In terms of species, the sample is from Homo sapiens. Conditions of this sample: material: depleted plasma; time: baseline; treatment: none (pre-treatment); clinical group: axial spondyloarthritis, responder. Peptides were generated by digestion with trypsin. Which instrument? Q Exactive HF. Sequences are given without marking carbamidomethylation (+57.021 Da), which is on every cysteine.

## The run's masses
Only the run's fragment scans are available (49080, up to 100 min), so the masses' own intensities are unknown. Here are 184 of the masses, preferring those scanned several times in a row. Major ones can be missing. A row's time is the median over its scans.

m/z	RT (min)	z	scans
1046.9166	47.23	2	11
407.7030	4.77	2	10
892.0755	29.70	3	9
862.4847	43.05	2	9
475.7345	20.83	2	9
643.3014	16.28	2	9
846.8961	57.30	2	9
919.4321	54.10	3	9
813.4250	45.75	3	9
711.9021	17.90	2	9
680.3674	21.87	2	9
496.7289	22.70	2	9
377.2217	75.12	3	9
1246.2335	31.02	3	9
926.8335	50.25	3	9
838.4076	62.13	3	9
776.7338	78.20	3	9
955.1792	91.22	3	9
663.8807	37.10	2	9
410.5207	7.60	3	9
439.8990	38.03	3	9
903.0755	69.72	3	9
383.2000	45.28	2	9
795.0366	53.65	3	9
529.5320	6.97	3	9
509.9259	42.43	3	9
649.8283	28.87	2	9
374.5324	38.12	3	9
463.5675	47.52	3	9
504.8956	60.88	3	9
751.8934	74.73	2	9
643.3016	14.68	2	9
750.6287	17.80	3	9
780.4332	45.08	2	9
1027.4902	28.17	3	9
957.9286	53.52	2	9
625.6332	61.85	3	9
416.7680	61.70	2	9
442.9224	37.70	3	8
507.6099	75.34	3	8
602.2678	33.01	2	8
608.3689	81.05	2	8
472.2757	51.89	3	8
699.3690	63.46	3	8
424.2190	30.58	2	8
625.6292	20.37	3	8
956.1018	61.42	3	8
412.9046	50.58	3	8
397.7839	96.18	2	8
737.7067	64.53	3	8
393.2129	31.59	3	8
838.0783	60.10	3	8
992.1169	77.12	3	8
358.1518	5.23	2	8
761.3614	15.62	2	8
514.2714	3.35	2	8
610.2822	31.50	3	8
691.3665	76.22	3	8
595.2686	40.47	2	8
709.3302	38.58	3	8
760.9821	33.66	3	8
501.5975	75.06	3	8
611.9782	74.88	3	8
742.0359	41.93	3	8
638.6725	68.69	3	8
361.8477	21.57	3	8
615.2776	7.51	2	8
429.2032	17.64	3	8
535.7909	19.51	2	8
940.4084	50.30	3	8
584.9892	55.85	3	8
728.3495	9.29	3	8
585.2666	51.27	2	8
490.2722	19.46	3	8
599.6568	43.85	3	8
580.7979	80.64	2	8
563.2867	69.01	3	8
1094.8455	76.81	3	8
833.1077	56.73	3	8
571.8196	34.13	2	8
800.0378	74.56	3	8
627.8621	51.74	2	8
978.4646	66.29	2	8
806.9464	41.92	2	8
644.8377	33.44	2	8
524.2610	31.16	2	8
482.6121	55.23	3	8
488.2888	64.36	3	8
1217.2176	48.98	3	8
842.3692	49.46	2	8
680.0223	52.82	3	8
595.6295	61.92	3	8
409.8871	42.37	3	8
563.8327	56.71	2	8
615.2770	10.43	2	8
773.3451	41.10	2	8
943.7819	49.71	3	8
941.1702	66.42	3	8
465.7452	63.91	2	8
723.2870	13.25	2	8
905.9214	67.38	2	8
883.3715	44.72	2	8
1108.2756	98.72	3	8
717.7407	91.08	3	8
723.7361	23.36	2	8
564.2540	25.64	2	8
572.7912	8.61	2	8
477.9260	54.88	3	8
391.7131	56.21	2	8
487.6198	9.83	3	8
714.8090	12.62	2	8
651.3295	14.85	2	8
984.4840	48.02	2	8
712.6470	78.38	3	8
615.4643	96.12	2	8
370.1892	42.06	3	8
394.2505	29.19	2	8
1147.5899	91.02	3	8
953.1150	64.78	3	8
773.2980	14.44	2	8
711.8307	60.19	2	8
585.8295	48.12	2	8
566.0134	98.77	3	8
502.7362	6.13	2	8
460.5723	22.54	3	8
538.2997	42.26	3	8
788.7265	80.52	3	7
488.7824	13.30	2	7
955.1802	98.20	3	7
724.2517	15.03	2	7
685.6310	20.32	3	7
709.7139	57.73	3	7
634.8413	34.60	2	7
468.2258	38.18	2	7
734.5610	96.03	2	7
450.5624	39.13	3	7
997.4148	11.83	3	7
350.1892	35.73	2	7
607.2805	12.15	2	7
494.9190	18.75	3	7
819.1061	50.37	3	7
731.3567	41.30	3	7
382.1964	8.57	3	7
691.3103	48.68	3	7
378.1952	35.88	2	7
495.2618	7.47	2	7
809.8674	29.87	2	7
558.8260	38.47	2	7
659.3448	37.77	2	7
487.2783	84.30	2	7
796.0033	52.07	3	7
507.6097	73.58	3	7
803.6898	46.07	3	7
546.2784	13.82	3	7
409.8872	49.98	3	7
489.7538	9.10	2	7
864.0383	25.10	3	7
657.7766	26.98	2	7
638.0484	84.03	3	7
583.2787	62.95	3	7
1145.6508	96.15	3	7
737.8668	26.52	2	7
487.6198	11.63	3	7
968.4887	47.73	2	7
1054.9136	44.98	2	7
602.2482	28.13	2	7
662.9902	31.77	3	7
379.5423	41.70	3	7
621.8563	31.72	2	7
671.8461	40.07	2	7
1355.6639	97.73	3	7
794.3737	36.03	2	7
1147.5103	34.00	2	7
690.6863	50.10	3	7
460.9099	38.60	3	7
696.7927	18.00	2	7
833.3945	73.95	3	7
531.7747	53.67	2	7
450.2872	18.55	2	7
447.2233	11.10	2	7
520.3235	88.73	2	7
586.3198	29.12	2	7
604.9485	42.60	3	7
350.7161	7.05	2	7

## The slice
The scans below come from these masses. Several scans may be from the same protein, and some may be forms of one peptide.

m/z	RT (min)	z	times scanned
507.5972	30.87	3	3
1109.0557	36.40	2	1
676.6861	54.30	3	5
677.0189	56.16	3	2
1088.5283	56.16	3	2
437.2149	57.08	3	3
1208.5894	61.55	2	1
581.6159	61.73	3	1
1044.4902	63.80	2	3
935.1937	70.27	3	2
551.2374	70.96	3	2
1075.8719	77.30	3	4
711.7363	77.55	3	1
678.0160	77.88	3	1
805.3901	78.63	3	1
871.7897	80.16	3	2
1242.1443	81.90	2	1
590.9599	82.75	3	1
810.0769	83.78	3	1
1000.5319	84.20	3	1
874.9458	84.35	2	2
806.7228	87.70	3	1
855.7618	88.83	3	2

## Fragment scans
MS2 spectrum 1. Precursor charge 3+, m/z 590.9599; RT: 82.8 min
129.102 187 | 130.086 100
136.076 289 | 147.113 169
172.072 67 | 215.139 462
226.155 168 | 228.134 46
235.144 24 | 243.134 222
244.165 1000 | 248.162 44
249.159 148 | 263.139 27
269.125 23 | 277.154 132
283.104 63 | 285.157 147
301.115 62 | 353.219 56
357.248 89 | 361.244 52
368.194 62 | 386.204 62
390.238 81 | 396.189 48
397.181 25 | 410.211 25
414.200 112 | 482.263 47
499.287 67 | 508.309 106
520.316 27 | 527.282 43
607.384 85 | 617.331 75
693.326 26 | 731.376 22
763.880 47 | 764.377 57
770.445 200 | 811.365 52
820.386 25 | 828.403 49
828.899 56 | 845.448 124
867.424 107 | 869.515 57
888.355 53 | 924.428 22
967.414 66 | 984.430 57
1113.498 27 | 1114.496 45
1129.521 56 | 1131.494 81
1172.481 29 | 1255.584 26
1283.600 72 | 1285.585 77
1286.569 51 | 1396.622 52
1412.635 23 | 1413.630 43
Explained peaks:
147.113,y1 +K
244.165,y2 +P
357.248,y3 +L
520.316,y4 +Y
845.448,y7 +PNN
984.430,y8 +D(+23.96)
1131.494,y9 +F
243.134,b2 +IE
414.200,b4 +GN
527.282,b5 +L
129.102,y1-H2O
130.086,y1-NH3
226.155,y2-H2O
617.331,y5-NH3
731.376,y6-NH3
967.414,y8-NH3
1113.498,y9-H2O
1114.496,y9-NH3
820.386,y14-H2O 2+
396.189,b4-H2O
1396.622,b12-H2O
215.139,a2
386.204,a4
499.287,a5
172.072,internal GN
228.134,internal NL
249.159,internal YL-CO
277.154,internal YL
283.104,internal EGN-H2O
285.157,internal GNL
301.115,internal EGN
136.076,imm Y
Candidate sequences:
  IEGNLIFDPNNYLPK plus an aluminium ion in place of three protons (+23.958 Da), site not determined [90%]
Protein: Apolipoprotein B-100 (APOB, P04114)

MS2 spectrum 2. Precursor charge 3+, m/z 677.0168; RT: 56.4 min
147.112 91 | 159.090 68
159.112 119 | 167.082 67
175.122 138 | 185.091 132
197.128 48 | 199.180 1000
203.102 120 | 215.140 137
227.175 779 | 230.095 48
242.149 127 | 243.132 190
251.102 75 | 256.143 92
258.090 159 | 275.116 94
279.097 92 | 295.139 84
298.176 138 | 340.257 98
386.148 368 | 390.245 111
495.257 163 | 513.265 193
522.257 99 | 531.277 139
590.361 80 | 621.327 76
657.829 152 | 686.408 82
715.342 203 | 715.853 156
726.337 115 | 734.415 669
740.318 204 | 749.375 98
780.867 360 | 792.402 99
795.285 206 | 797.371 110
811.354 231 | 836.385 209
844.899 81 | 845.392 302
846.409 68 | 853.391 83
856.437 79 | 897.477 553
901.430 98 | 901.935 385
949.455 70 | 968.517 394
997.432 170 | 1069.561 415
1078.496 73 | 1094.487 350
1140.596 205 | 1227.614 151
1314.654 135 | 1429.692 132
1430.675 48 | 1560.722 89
Explained peaks:
175.122,y1 +R
390.245,y3 +SK
590.361,y5 +TV
734.415,y7 +GS
897.477,y8 +Y
968.517,y9 +A
1069.561,y10 +T
1140.596,y11 +A
1227.614,y12 +S
1314.654,y13 +S
657.829,y13 2+
1429.692,y14 +D
715.342,y14 2+
1560.722,y15 +M
780.867,y15 2+
845.392,y16 2+ +Q(+0.98)
901.935,y17 2+ +L
227.175,b2 +LL
340.257,b3 +L
836.385,y16-H2O 2+
949.455,y18-H2O 2+
199.180,a2
215.140,internal LQ(+0.98)-CO
243.132,internal LQ(+0.98)
Candidate sequences:
  LLLQ(+0.98)MDSSATAYGSTVSKR [55%]
  LLLQMDSSATAYGSTVSKR selected as M+1 [40%]
Protein: Apolipoprotein B-100 (APOB, P04114)

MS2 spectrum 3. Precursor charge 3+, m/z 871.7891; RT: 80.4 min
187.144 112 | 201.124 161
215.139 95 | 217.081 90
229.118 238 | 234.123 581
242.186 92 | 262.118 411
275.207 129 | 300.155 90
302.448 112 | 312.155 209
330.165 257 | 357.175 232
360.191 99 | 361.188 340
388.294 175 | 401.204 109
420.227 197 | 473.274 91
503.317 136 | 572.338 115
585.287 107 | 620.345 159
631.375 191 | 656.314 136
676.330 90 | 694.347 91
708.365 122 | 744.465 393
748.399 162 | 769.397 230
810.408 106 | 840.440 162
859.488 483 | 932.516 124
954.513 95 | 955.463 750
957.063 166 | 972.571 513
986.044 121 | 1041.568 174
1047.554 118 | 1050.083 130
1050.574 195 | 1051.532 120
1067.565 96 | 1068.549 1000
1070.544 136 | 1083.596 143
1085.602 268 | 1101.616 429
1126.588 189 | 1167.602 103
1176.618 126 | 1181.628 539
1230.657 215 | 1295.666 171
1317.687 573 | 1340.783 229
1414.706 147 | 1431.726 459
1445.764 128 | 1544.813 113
Explained peaks:
275.207,y2 +KK
388.294,y3 +L
503.317,y4 +D
631.375,y5 +Q
744.465,y6 +I
859.488,y7 +D
972.571,y8 +L
1101.616,y9 +E
1230.657,y10 +E
1317.687,y11 +S
1431.726,y12 +N
1544.813,y13 +L
1047.554,y18 2+
1126.588,y20 2+ +AS
262.118,b2 +NF
361.188,b3 +V
656.314,b6 +ASH
769.397,b7 +I
840.440,b8 +A
955.463,b9 +N(+0.98)
1068.549,b10 +I
1181.628,b11 +L
1295.666,b12 +N
1083.596,y9-H2O
1414.706,y12-NH3
1167.602,y21-NH3 2+
234.123,a2
201.124,internal N(+0.98)I-CO
217.081,internal SE
229.118,internal N(+0.98)I
242.186,internal LK
300.155,internal IAN(+0.98)
357.175,internal DIQ
Candidate sequences:
  NFVASHIAN(+0.98)ILNSEELDIQDLKK selected as M+1 [90%]
Protein: Apolipoprotein B-100 (APOB, P04114)

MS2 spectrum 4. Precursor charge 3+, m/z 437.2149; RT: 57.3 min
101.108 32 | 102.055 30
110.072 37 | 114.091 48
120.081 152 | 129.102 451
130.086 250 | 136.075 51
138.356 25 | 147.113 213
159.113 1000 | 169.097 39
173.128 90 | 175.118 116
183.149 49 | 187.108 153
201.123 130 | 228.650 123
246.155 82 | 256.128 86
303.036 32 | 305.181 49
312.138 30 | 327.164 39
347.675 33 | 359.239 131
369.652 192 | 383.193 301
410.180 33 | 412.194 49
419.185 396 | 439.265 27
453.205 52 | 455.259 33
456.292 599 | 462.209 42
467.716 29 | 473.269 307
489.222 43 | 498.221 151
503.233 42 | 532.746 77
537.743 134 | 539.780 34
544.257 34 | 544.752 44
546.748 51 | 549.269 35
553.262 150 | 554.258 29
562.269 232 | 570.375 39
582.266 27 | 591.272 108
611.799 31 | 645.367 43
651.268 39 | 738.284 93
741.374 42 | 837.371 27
Explained peaks:
147.113,y1 +K
305.181,y3 +SA
473.269,y5 +PA
462.209,y9 2+
562.269,y11 2+ +SL
611.799,y12 2+ +V
187.108,b2 +SV
837.371,b8
129.102,y1-H2O
130.086,y1-NH3
201.123,y2-NH3
455.259,y5-H2O
453.205,y9-H2O 2+
553.262,y11-H2O 2+
169.097,b2-H2O
256.128,b3-H2O
159.113,a2
327.164,internal PASA
101.108,imm K
Candidate sequences:
  SVSLPSLDPASAK plus a calcium ion in place of two protons (+37.947 Da), site not determined [90%]
Protein: Apolipoprotein B-100 (APOB, P04114)

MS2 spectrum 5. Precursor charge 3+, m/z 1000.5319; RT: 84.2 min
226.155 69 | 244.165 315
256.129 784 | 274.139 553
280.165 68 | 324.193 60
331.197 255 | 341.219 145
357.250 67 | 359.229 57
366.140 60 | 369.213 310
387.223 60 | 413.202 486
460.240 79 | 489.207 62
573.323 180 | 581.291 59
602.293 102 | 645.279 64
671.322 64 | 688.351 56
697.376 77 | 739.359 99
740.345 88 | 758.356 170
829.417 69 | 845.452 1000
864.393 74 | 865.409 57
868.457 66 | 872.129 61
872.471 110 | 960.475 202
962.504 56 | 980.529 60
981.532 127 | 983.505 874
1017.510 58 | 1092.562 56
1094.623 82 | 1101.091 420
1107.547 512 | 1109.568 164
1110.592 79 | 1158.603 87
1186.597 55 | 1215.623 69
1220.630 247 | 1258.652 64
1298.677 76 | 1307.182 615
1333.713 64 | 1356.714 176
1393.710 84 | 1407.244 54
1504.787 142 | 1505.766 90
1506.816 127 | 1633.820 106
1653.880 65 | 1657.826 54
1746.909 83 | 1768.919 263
Relative to scan 1, this peptide measures about 1228.72 Da heavier. Recurring here: that scan's y2, y3 and y7.
Explained peaks:
244.165,y2 +PK
357.250,y3 +L
845.452,y7
960.475,y8 +D
1107.547,y9 +F
1220.630,y10 +I
1333.713,y11 +L
1504.787,y13 +GN
1633.820,y14 +E
1746.909,y15 +I
1101.091,y20 2+
1158.603,y21 2+ +D
1258.652,y23 2+ +SL
1307.182,y24 2+ +P
1407.244,y26 2+ +SL
274.139,b3 +SVS
387.223,b4 +L
226.155,y2-H2O
1092.562,y20-NH3 2+
1298.677,y24-NH3 2+
256.129,b3-H2O
369.213,b4-H2O
359.229,a4
341.219,internal NLI
413.202,internal PSLD
489.207,internal PNNY
581.291,internal PSLDPA
602.293,internal PNNYL
Candidate sequences:
  SVSLPSLDPASAKIEGNLIFDPNNYLPK [99%]
Protein: Apolipoprotein B-100 (APOB, P04114)

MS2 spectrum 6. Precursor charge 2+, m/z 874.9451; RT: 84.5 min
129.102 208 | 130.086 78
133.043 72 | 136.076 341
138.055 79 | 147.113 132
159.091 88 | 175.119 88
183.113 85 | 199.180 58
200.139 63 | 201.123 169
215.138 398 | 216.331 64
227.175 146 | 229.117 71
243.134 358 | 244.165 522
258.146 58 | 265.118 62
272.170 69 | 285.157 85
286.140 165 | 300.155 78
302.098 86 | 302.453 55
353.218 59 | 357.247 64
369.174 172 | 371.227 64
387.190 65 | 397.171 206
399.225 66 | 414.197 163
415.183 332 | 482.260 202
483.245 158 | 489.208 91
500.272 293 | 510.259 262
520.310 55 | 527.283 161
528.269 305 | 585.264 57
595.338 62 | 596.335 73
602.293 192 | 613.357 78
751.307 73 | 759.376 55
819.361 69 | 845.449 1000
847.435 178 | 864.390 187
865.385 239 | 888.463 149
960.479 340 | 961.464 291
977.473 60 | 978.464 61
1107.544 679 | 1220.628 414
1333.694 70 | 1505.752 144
Explained peaks:
147.113,y1 +K
244.165,y2 +P
357.247,y3 +L
520.310,y4 +Y
845.449,y7 +PNN
960.479,y8 +D
1107.544,y9 +F
1220.628,y10 +I
1333.694,y11 +L
1505.752,y13 +GN(+0.98)
243.134,b2 +IE
300.155,b3 +G
415.183,b4 +N(+0.98)
528.269,b5 +L
129.102,y1-H2O
130.086,y1-NH3
397.171,b4-H2O
510.259,b5-H2O
215.138,a2
500.272,a5
199.180,internal LI-CO
201.123,internal N(+0.98)L-CO
227.175,internal LI
229.117,internal N(+0.98)L
286.140,internal GN(+0.98)L
302.098,internal EGN(+0.98)
399.225,internal GN(+0.98)LI
489.208,internal PNNY
602.293,internal PNNYL
136.076,imm Y
Candidate sequences:
  IEGN(+0.98)LIFDPNNYLPK selected as M+1 [90%]
Protein: Apolipoprotein B-100 (APOB, P04114)

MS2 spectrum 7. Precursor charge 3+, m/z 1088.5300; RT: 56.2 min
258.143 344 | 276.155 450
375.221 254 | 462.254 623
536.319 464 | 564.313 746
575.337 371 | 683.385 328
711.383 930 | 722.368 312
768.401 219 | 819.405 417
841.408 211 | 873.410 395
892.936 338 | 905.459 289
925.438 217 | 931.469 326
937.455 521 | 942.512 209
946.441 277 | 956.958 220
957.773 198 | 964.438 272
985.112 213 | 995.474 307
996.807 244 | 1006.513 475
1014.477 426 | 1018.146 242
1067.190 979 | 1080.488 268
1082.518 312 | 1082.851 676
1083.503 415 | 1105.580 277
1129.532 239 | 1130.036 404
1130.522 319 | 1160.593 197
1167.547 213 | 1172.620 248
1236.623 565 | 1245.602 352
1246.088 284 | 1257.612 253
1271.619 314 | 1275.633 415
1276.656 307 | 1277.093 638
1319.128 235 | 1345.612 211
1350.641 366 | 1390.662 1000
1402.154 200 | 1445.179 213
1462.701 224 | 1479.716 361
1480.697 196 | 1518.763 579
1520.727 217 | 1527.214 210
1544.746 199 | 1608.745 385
Explained peaks:
276.155,y2 +EK
375.221,y3 +V
462.254,y4 +S
575.337,y5 +L
722.368,y6 +M(+15.99)
1006.513,y9 +NGI
1105.580,y10 +V
1236.623,y11 +M
1479.716,y13 +QD
1608.745,y14 +E
873.410,y15 2+ +H
937.455,y16 2+ +K
1277.093,y22 2+
1350.641,y23 2+ +F
564.313,b5
711.383,b6 +F
768.401,b7 +G
931.469,b8 +Y
1160.593,b10 +TK
1275.633,b11 +D
1390.662,b12 +D
1518.763,b13 +K
892.936,b15 2+ +HE
956.958,b16 2+ +Q
1014.477,b17 2+ +D
1129.532,b19 2+ +MV
1271.619,b22 2+ +NGI
1445.179,b25 2+ +M(+15.99)LS
258.143,y2-H2O
1462.701,y13-NH3
841.408,y15-CH4SO 2+
905.459,y16-CH4SO 2+
1257.612,b11-H2O
819.405,b14-H2O 2+
536.319,a5
683.385,a6
1067.190,parent-CH4SO 3+
1082.518,parent-H2O 3+
1082.851,parent-NH3 3+
1130.036,b19 2+ iso1
Candidate sequences:
  VLVDHFGYTKDDKHEQDMVNGIM(+15.99)LSVEK [99%]
Protein: Apolipoprotein B-100 (APOB, P04114)

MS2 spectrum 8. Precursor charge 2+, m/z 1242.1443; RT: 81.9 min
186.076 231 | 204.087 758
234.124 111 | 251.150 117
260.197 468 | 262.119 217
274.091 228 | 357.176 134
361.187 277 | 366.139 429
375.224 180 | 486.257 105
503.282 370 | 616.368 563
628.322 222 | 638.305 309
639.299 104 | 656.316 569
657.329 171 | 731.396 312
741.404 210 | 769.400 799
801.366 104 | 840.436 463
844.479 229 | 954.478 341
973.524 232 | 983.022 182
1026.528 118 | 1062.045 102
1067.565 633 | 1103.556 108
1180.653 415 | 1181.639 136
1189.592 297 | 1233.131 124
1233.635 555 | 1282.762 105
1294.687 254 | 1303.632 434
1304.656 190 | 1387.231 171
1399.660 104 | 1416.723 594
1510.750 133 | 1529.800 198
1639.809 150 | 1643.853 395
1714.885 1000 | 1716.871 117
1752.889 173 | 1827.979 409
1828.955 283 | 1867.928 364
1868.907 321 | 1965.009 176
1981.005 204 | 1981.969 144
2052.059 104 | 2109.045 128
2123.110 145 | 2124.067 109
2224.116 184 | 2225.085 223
Explained peaks:
260.197,y2 +LK
375.224,y3 +D
503.282,y4 +Q
616.368,y5 +I
731.396,y6 +D
844.479,y7 +L
973.524,y8 +E
1189.592,y10 +SE
1303.632,y11 +N
1416.723,y12 +L
1529.800,y13 +I
1643.853,y14 +N
1714.885,y15 +A
1827.979,y16 +I
1965.009,y17 +H
983.022,y17 2+
2052.059,y18 +S
1026.528,y18 2+
2123.110,y19 +A
1062.045,y19 2+
262.119,b2 +NF
361.187,b3 +V
656.316,b6 +ASH
769.400,b7 +I
840.436,b8 +A
954.478,b9 +N
1067.565,b10 +I
1180.653,b11 +L
1294.687,b12 +N
1510.750,b14 +SE
1639.809,b15 +E
1752.889,b16 +L
1867.928,b17 +D
1981.005,b18 +I
2109.045,b19 +Q
2224.116,b20 +D
486.257,y4-NH3
638.305,b6-H2O
1103.556,b20-H2O 2+
234.124,a2
628.322,a6
741.404,a7
1233.131,parent-H2O 2+
1233.635,parent-NH3 2+
251.150,internal HI
357.176,internal DIQ
Candidate sequences:
  NFVASHIANILNSEELDIQDLK [99%]
Protein: Apolipoprotein B-100 (APOB, P04114)

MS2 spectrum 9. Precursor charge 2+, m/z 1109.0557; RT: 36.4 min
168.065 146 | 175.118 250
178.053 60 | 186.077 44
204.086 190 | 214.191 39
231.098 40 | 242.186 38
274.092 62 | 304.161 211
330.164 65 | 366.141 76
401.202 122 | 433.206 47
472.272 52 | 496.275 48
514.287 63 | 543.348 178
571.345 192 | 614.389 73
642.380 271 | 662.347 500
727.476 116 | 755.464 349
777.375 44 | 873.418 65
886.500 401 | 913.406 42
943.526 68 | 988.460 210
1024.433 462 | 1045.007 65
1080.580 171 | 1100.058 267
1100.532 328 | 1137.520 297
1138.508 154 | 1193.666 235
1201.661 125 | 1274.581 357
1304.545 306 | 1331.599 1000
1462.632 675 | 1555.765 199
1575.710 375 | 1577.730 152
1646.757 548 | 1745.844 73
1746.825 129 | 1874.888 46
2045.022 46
Explained peaks:
175.118,y1 +R
304.161,y2 +E
433.206,y3 +E
662.347,y5 +TK
777.375,y6 +D
1024.433,y8 +SC
1137.520,y9 +L
1274.581,y10 +H
1331.599,y11 +G
1462.632,y12 +M
1575.710,y13 +L
1646.757,y14 +A
1745.844,y15 +V
873.418,y15 2+
1874.888,y16 +E
988.460,y17 2+ +T
1045.007,y18 2+ +I
242.186,b2 +KI
472.272,b4 +TE
571.345,b5 +V
642.380,b6 +A
755.464,b7 +L
886.500,b8 +M
943.526,b9 +G
1080.580,b10 +H
1193.666,b11 +L
1555.765,b14 +SCD
214.191,a2
543.348,a5
614.389,a6
1100.058,parent-H2O 2+
1100.532,parent-NH3 2+
231.098,internal TE
330.164,internal TEV
401.202,internal TEVA
Candidate sequences:
  KITEVALMGHLSCDTKEER [99%]
Protein: Apolipoprotein B-100 (APOB, P04114)

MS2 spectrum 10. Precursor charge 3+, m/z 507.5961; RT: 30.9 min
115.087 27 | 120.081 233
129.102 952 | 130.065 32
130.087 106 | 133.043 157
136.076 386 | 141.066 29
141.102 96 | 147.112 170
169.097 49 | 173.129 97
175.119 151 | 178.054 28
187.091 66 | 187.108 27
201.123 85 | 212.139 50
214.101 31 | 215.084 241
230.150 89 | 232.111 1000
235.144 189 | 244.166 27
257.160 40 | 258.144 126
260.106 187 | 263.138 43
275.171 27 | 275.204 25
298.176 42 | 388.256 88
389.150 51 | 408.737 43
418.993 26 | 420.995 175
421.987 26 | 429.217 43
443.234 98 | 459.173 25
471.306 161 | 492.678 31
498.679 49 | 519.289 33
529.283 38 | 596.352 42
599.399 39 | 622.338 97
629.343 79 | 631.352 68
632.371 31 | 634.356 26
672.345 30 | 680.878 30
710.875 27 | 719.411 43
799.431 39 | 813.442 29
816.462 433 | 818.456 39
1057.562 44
Explained peaks:
147.112,y1 +K
275.171,y2 +Q
388.256,y3 +I
519.289,y4 +M
632.371,y5 +L
719.411,y6 +S
816.462,y7 +P
408.737,y7 2+
631.352,y11 2+
680.878,y12 2+ +V
260.106,b2 +CV
389.150,b3 +Q(+0.98)
129.102,y1-H2O
130.087,y1-NH3
257.160,y2-H2O
258.144,y2-NH3
799.431,y7-NH3
622.338,y11-H2O 2+
133.043,a1
232.111,a2
173.129,internal SL-CO
201.123,internal SL
212.139,internal TK-H2O
230.150,internal TK
298.176,internal PSL
429.217,internal PSLM
Candidate sequences:
  CVQ(+0.98)STKPSLMIQK [99%]
Protein: Apolipoprotein B-100 (APOB, P04114)

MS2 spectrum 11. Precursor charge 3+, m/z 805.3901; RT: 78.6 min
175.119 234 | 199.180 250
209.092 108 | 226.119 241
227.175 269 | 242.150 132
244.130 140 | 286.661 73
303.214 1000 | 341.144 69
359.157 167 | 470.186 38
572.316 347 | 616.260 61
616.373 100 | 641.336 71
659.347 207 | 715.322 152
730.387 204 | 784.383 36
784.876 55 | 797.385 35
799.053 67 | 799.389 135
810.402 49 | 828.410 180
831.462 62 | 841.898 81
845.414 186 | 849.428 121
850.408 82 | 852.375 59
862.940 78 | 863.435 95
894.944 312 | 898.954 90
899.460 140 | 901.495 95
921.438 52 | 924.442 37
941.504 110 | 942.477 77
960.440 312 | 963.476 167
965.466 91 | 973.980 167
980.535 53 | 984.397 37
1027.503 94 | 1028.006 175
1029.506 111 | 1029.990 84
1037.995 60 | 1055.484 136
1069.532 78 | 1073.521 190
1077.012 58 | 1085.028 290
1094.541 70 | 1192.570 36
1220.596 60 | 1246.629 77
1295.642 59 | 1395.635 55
Explained peaks: none
Candidate sequences: not identified

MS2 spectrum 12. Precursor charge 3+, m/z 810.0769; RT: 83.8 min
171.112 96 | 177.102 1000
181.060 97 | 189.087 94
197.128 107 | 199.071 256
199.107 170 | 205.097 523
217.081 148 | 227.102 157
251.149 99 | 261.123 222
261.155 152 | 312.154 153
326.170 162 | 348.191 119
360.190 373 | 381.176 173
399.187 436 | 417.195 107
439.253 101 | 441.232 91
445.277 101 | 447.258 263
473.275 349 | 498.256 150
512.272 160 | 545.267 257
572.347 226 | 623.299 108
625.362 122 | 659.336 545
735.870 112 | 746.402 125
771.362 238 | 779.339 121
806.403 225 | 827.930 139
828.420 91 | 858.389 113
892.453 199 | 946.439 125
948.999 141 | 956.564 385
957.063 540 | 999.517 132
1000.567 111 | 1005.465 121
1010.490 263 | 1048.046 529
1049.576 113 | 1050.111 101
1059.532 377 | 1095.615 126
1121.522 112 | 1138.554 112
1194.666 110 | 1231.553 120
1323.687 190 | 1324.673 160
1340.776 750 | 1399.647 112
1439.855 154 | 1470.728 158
Explained peaks:
261.155,y2 +NK
447.258,y4 +SV
659.336,y6 +PD
806.403,y7 +F
1010.490,y9 +GF
1138.554,y10 +Q
1470.728,y13 +FGK
735.870,y13 2+
827.930,y15 2+ +AL
892.453,y16 2+ +E
948.999,y17 2+ +L
999.517,y18 2+ +T
1048.046,y19 2+ +P
205.097,b2 +GF
1121.522,y10-NH3
177.102,a2
399.187,internal PDSV
441.232,internal EPTL
512.272,internal PTLEA
Candidate sequences:
  GFEPTLEALFGKQGFFPDSVNK [99%]
Protein: Apolipoprotein B-100 (APOB, P04114)

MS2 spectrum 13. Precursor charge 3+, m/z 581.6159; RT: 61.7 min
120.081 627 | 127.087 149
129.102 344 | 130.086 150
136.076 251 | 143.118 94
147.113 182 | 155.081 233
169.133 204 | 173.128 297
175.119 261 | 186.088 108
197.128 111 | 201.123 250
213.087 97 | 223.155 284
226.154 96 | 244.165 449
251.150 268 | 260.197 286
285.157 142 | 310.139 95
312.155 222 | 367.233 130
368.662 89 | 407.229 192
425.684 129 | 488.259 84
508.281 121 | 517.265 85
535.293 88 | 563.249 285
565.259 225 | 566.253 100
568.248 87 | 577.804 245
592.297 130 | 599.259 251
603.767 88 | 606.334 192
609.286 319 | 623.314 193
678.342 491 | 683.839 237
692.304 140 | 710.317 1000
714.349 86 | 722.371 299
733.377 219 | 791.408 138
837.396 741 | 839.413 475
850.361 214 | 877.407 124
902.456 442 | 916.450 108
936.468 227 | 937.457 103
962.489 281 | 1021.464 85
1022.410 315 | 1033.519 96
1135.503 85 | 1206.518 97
Explained peaks:
147.113,y1 +K
244.165,y2 +P
407.229,y3 +Y
609.286,y5 +SD
722.371,y6 +L
837.396,y7 +D
936.468,y8 +V
1033.519,y9 +P
517.265,y9 2+
563.249,b5
710.317,b6 +F
1021.464,b9 +PVD
129.102,y1-H2O
130.086,y1-NH3
226.154,y2-H2O
692.304,b6-H2O
312.155,internal PVD
120.081,imm F
136.076,imm Y
Candidate sequences:
  KMTSN(+0.98)FPVDLSDYPK [95%]
Protein: Apolipoprotein B-100 (APOB, P04114)

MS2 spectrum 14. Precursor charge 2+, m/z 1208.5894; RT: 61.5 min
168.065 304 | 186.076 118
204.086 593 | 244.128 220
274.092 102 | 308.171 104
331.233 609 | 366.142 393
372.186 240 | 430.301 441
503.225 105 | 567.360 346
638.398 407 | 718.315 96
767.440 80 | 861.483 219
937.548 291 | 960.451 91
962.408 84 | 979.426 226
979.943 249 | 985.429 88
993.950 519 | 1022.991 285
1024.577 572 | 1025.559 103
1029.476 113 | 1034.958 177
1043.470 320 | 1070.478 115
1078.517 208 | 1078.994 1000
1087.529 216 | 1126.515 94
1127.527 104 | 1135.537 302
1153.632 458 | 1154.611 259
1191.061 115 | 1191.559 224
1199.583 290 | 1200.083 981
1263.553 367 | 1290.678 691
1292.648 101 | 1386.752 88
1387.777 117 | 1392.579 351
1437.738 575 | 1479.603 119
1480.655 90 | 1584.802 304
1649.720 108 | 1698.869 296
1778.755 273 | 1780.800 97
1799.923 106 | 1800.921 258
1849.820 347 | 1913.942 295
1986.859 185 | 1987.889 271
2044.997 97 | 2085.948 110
Explained peaks:
331.233,y3 +ALK
430.301,y4 +V
567.360,y5 +H
638.398,y6 +A
767.440,y7 +E
937.548,y9 +GL
1024.577,y10 +S
1153.632,y11 +E
1290.678,y12 +H
1437.738,y13 +F
1584.802,y14 +F
1698.869,y15 +N
1799.923,y16 +T
1913.942,y17 +N
2044.997,y18 +M
1022.991,y18 2+
244.128,b3 +SGV
372.186,b4 +Q
503.225,b5 +M
718.315,b7 +NT
979.426,b9 +NF
1126.515,b10 +F
1263.553,b11 +H
1392.579,b12 +E
1479.603,b13 +S
1649.720,b15 +GL
1778.755,b16 +E
1849.820,b17 +A
1986.859,b18 +H
993.950,b18 2+
2085.948,b19 +V
1043.470,b19 2+
1078.994,b20 2+ +A
1135.537,b21 2+ +L
1078.517,y19-NH3 2+
962.408,b9-NH3
985.429,b18-NH3 2+
1034.958,b19-NH3 2+
1070.478,b20-NH3 2+
1199.583,parent-H2O 2+
1200.083,parent-NH3 2+
308.171,internal AHV
1127.527,b10 iso1
Candidate sequences:
  SGVQMNTNFFHESGLEAHVALK [99%]
Protein: Apolipoprotein B-100 (APOB, P04114)

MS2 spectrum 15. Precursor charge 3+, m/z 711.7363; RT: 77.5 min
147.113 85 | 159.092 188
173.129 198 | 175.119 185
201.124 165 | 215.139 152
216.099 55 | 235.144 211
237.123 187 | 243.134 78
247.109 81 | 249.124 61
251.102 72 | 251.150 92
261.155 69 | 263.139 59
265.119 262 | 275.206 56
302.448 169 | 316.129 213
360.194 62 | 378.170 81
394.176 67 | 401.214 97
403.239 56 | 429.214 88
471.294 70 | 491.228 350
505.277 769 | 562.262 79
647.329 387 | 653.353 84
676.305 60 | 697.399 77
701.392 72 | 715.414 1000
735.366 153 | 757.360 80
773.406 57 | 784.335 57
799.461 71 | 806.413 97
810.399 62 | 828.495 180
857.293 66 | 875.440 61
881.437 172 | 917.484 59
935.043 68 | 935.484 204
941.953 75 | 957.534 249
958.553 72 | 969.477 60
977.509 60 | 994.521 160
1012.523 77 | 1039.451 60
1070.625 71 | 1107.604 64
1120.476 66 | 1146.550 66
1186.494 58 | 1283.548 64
Explained peaks:
147.113,y1 +K
261.155,y3 +GG
505.277,y5 +PF
715.414,y7 +PL
828.495,y8 +I
957.534,y9 +E
1070.625,y10 +I
935.043,y17 2+
265.119,b2 +YT
735.366,b6
935.484,b8 +SL
653.353,b11 2+ +KIE
247.109,b2-H2O
360.194,b3-H2O
237.123,a2
173.129,internal SL-CO
201.124,internal SL
215.139,internal TL
243.134,internal IE
Candidate sequences:
  YTLNKN(+0.98)SLKIEIPLPFGGK [60%]
  YTLN(+0.98)KNSLKIEIPLPFGGK [35%]
Protein: Apolipoprotein B-100 (APOB, P04114)

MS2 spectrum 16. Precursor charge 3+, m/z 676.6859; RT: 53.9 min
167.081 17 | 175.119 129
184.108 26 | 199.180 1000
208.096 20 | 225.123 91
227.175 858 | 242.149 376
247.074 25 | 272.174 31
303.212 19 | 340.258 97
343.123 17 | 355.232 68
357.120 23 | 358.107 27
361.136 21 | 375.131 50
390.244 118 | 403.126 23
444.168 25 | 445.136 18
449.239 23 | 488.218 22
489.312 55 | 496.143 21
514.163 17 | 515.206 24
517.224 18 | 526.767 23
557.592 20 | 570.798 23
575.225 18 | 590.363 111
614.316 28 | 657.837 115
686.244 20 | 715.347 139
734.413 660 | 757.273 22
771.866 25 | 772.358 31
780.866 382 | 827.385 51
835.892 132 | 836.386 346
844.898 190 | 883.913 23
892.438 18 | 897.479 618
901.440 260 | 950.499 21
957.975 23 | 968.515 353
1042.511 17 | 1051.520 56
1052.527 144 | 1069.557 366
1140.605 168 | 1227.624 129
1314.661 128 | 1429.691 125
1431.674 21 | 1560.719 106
Explained peaks:
175.119,y1 +R
303.212,y2 +K
390.244,y3 +S
489.312,y4 +V
590.363,y5 +T
734.413,y7 +GS
897.479,y8 +Y
449.239,y8 2+
968.515,y9 +A
1069.557,y10 +T
1140.605,y11 +A
570.798,y11 2+
1227.624,y12 +S
614.316,y12 2+
1314.661,y13 +S
657.837,y13 2+
1429.691,y14 +D
715.347,y14 2+
1560.719,y15 +M
780.866,y15 2+
844.898,y16 2+ +Q
901.440,y17 2+ +L
957.975,y18 2+ +L
227.175,b2 +LL
340.258,b3 +L
950.499,y9-H2O
1052.527,y10-NH3
526.767,y10-NH3 2+
771.866,y15-H2O 2+
772.358,y15-NH3 2+
835.892,y16-H2O 2+
836.386,y16-NH3 2+
892.438,y17-H2O 2+
1042.511,b10-H2O
199.180,a2
242.149,internal LQ
247.074,internal MD
355.232,internal LLQ
361.136,internal DSSA
375.131,internal QMD
488.218,internal LQMD
Candidate sequences:
  LLLQMDSSATAYGSTVSKR [99%]
Protein: Apolipoprotein B-100 (APOB, P04114)

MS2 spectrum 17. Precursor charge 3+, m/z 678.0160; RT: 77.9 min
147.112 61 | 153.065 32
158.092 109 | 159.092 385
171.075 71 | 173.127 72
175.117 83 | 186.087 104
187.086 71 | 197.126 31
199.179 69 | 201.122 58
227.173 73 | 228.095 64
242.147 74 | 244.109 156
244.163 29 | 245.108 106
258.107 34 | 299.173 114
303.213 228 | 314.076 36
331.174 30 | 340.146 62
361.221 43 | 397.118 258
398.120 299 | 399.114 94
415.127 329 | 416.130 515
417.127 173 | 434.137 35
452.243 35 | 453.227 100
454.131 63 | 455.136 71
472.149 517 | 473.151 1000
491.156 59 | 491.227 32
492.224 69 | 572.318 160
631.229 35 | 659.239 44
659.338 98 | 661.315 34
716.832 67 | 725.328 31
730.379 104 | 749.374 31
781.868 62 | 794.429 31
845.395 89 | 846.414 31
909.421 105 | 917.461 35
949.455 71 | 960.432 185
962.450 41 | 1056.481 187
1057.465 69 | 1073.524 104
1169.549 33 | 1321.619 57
Explained peaks:
175.117,y1 +R
303.213,y2 +K
572.318,y5 +PGD
659.338,y6 +S
730.379,y7 +A
845.395,y8 +D
960.432,y9 +D
1073.524,y10 +L
1321.619,y12 +TF
661.315,y12 2+
258.107,b2 +QE
158.092,y1-NH3
1056.481,y10-NH3
716.832,y13-NH3 2+
340.146,b3-NH3
452.243,b4-H2O
453.227,b4-NH3
794.429,b7-H2O
Candidate sequences:
  QEVLLQTFLDDASPGDKR [99%]
Protein: Apolipoprotein B-100 (APOB, P04114)

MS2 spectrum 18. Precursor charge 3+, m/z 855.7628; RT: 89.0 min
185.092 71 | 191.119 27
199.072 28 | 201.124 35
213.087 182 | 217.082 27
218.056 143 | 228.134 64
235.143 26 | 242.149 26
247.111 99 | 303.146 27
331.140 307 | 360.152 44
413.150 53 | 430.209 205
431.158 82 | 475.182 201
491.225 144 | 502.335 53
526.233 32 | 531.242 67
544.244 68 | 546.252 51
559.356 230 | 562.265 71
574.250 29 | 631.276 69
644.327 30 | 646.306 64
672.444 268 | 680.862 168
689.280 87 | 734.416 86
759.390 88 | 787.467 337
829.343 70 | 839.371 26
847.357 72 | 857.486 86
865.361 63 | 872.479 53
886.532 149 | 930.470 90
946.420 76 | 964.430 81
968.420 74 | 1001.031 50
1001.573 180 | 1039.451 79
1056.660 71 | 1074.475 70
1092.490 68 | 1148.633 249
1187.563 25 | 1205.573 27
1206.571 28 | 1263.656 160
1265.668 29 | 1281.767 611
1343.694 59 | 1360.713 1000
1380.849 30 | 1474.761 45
Explained peaks:
502.335,y4
559.356,y5 +G
672.444,y6 +L
787.467,y7 +D
886.532,y8 +V
1001.573,y9 +D
1148.633,y10 +F
1263.656,y11 +D
1360.713,y12 +P
680.862,y12 2+
217.082,b2 +Q(+0.98)S
865.361,b8
964.430,b9 +V
1092.490,b10 +Q
1205.573,b11 +I
1343.694,y12-NH3
199.072,b2-H2O
431.158,b4-H2O
544.244,b5-H2O
631.276,b6-H2O
847.357,b8-H2O
946.420,b9-H2O
1074.475,b10-H2O
1187.563,b11-H2O
185.092,internal PD-CO
201.124,internal LS
213.087,internal PD
228.134,internal VQ
242.149,internal QI
475.182,internal PDFD
574.250,internal PDFDV
689.280,internal PDFDVD
1206.571,b11 iso1
Candidate sequences:
  Q(+0.98)SMTLSSEVQIPDFDVDLGTILR [99%]
Protein: Apolipoprotein B-100 (APOB, P04114)

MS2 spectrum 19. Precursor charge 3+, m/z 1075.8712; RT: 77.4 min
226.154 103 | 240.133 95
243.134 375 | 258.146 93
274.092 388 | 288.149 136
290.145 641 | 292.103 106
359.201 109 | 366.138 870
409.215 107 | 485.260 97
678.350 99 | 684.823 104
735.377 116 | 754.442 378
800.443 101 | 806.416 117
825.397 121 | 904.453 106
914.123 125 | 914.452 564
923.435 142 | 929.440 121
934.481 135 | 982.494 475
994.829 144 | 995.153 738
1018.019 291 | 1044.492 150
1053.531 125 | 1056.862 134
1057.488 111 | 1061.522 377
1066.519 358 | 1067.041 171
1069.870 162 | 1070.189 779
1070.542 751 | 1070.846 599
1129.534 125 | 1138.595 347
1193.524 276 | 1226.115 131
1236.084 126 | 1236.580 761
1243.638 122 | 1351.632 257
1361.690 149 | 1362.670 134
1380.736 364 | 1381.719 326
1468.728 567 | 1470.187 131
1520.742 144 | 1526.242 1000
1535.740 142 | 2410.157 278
Explained peaks:
290.145,y2 +DR
288.149,y4 2+ +RE
409.215,y6 2+ +LQ(+0.98)
684.823,y11 2+
923.435,y15 2+
1044.492,y17 2+ +IE
1236.580,y21 2+
995.153,y25 3+
243.134,b2 +LE
485.260,b4 +LE
754.442,b6 +LR
1380.736,b12
1468.728,b25 2+
1526.242,b26 2+ +D
1069.870,parent-H2O 3+
1070.189,parent-NH3 3+
240.133,internal VSA-H2O
258.146,internal VSA
Candidate sequences:
  LELELRPTGEIEQYSVSATYELQ(+0.98)REDR [85%]
Protein: Apolipoprotein B-100 (APOB, P04114)

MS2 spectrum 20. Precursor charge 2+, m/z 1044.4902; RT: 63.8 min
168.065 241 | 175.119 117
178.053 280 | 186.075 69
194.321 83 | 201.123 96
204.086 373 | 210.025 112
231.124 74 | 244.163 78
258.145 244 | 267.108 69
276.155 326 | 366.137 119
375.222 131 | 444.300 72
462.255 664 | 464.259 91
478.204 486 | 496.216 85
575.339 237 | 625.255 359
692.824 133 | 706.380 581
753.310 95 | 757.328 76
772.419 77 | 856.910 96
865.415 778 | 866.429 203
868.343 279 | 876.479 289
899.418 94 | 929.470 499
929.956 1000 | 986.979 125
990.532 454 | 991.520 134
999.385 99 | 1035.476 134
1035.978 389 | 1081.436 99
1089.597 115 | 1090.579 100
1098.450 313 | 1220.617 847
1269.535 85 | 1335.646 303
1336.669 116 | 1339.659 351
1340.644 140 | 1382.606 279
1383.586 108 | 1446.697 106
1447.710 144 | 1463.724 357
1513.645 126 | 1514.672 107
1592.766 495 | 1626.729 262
Relative to scan 7, this peptide measures about 1175.60 Da lighter. Recurring here: that scan's y2, y3, y4 and y5.
Explained peaks:
276.155,y2 +EK
375.222,y3 +V
462.255,y4 +S
575.339,y5 +L
706.380,y6 +M
876.479,y8 +GI
990.532,y9 +N
1089.597,y10 +V
1220.617,y11 +M
1335.646,y12 +D
1463.724,y13 +Q
1592.766,y14 +E
865.415,y15 2+ +H
929.470,y16 2+ +K
986.979,y17 2+ +D
496.216,b4
625.255,b5 +E
753.310,b6 +Q
868.343,b7 +D
999.385,b8 +M
1098.450,b9 +V
1269.535,b11 +NG
1382.606,b12 +I
1513.645,b13 +M
757.328,b13 2+
1626.729,b14 +L
258.145,y2-H2O
1446.697,y13-NH3
856.910,y15-NH3 2+
478.204,b4-H2O
1081.436,b9-NH3
1035.476,parent-H2O 2+
1035.978,parent-NH3 2+
201.123,internal LS
267.108,internal HE
1447.710,y13-NH3 iso1
Candidate sequences:
  DDKHEQDMVNGIMLSVEK [99%]
Protein: Apolipoprotein B-100 (APOB, P04114)

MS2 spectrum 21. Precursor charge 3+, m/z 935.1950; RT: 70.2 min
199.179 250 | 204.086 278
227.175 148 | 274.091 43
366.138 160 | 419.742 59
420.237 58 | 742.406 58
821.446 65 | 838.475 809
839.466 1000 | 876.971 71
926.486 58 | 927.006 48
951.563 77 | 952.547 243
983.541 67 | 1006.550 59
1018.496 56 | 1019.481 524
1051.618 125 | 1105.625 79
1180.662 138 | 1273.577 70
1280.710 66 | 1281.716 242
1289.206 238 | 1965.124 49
Explained peaks:
742.406,y6
839.466,y7 +P
420.237,y7 2+
952.547,y8 +I
1051.618,y9 +V
1180.662,y10 +E
1281.716,y11 +T
1289.206,y24 2+
227.175,b2 +LL
1006.550,b10
1105.625,b11 +V
876.971,b17 2+
1965.124,b19 +VI
821.446,y7-H2O
1280.710,y24-NH3 2+
199.179,a2
Candidate sequences:
  LLSGGNTLHLVSTTKTEVIPPLIEN(+0.98)R [80%]
Protein: Apolipoprotein B-100 (APOB, P04114), if the peptide is right

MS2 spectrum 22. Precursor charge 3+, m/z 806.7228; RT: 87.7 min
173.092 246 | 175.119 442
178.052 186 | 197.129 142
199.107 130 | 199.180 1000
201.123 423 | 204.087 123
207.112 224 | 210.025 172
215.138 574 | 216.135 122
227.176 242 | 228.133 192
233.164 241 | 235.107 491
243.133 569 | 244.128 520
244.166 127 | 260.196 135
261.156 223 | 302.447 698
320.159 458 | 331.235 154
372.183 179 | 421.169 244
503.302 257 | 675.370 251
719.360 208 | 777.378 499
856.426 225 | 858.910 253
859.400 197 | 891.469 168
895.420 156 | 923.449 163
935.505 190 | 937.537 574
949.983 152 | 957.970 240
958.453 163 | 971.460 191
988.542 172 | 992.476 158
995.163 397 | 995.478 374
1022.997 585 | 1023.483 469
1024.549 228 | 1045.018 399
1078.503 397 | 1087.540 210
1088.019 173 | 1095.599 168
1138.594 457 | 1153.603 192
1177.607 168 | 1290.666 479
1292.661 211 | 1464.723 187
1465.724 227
Explained peaks:
260.196,y2 +LK
331.235,y3 +A
937.537,y9
1153.603,y11 +ES
1290.666,y12 +H
719.360,y13 2+ +F
957.970,y17 2+
1023.483,y18 2+ +M
1087.540,y19 2+ +Q
777.378,y21 3+ +GV
244.128,b3 +SGV
372.183,b4 +Q
891.469,y16-H2O 2+
1078.503,y19-H2O 2+
216.135,a3
Candidate sequences:
  SGVQMN(+0.98)TNFFHESGLEAHVALK selected as M+1 [85%]
Protein: Apolipoprotein B-100 (APOB, P04114)

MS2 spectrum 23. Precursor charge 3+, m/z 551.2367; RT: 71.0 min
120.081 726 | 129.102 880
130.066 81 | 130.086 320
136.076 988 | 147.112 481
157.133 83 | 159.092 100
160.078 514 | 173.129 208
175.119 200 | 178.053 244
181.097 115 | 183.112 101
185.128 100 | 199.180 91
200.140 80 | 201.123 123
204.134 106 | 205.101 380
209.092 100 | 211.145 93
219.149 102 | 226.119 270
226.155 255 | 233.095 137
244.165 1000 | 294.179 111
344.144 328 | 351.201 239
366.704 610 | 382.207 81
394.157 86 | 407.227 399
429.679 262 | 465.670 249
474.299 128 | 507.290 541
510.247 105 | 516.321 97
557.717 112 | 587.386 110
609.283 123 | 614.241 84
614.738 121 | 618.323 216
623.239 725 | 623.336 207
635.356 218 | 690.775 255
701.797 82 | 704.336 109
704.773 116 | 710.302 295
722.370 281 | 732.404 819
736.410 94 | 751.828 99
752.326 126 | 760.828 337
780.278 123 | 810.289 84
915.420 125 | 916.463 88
Against scan 13, this peptide measures about 91.14 Da lighter. Shared peaks include scan 13's y1, y2, y3, y5 and y6.
Explained peaks:
147.112,y1 +K
244.165,y2 +P
407.227,y3 +Y
609.283,y5 +SD
722.370,y6 +L
710.302,y12 2+
760.828,y13 2+ +T
233.095,b2 +MT
129.102,y1-H2O
130.086,y1-NH3
226.155,y2-H2O
701.797,y12-NH3 2+
751.828,y13-H2O 2+
205.101,a2
120.081,imm F
136.076,imm Y
752.326,y13-H2O 2+ iso1
Candidate sequences:
  MTSNFPVDLSDYPK with a calcium ion in place of two protons (+37.947 Da); the site is not settled [90%]
Protein: Apolipoprotein B-100 (APOB, P04114)

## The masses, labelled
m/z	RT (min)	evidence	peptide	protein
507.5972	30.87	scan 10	CVQ(+0.98)STKPSLMIQK	APOB
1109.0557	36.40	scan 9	KITEVALMGHLSCDTKEER	APOB
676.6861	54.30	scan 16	LLLQMDSSATAYGSTVSKR	APOB
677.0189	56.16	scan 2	LLLQ(+0.98)MDSSATAYGSTVSKR (uncertain)	APOB
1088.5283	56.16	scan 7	VLVDHFGYTKDDKHEQDMVNGIM(+15.99)LSVEK	APOB
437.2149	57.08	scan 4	SVSLPSLDPASAK with a calcium ion in place of two protons (+37.947 Da); the site is not settled	APOB
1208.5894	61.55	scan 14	SGVQMNTNFFHESGLEAHVALK	APOB
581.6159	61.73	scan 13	KMTSN(+0.98)FPVDLSDYPK	APOB
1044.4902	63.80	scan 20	DDKHEQDMVNGIMLSVEK	APOB
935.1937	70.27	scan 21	LLSGGNTLHLVSTTKTEVIPPLIEN(+0.98)R (uncertain)	APOB, if the peptide is right
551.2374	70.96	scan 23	MTSNFPVDLSDYPK plus a calcium ion in place of two protons (+37.947 Da), site not determined	APOB
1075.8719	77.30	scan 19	LELELRPTGEIEQYSVSATYELQ(+0.98)REDR	APOB
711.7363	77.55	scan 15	YTLNKN(+0.98)SLKIEIPLPFGGK (site uncertain)	APOB
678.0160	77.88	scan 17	QEVLLQTFLDDASPGDKR	APOB
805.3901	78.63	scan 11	unknown	-
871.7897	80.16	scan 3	NFVASHIAN(+0.98)ILNSEELDIQDLKK selected as M+1	APOB
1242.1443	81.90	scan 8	NFVASHIANILNSEELDIQDLK	APOB
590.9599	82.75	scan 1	IEGNLIFDPNNYLPK with an aluminium ion in place of three protons (+23.958 Da) (unlocalised)	APOB
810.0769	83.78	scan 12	GFEPTLEALFGKQGFFPDSVNK	APOB
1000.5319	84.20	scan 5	SVSLPSLDPASAKIEGNLIFDPNNYLPK	APOB
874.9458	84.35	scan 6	IEGN(+0.98)LIFDPNNYLPK selected as M+1	APOB
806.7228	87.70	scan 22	SGVQMN(+0.98)TNFFHESGLEAHVALK selected as M+1	APOB
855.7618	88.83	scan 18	Q(+0.98)SMTLSSEVQIPDFDVDLGTILR	APOB

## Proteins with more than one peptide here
- Scans 1, 2, 3, 4, 5, 6, 7, 8, 9, 10, 12, 13, 14, 15, 16, 17, 18, 19, 20, 22 and 23: 18 peptides of Apolipoprotein B-100 (APOB, P04114). These scans cover residues 513-525, 541-558, 591-613, 642-669, 696-717, 733-760, 897-918, 1001-1027, 1056-1078, 1100-1118, 1146-1164, 1188-1202 and 1287-1305 of its 4563 residues. Scan 21 may belong here too.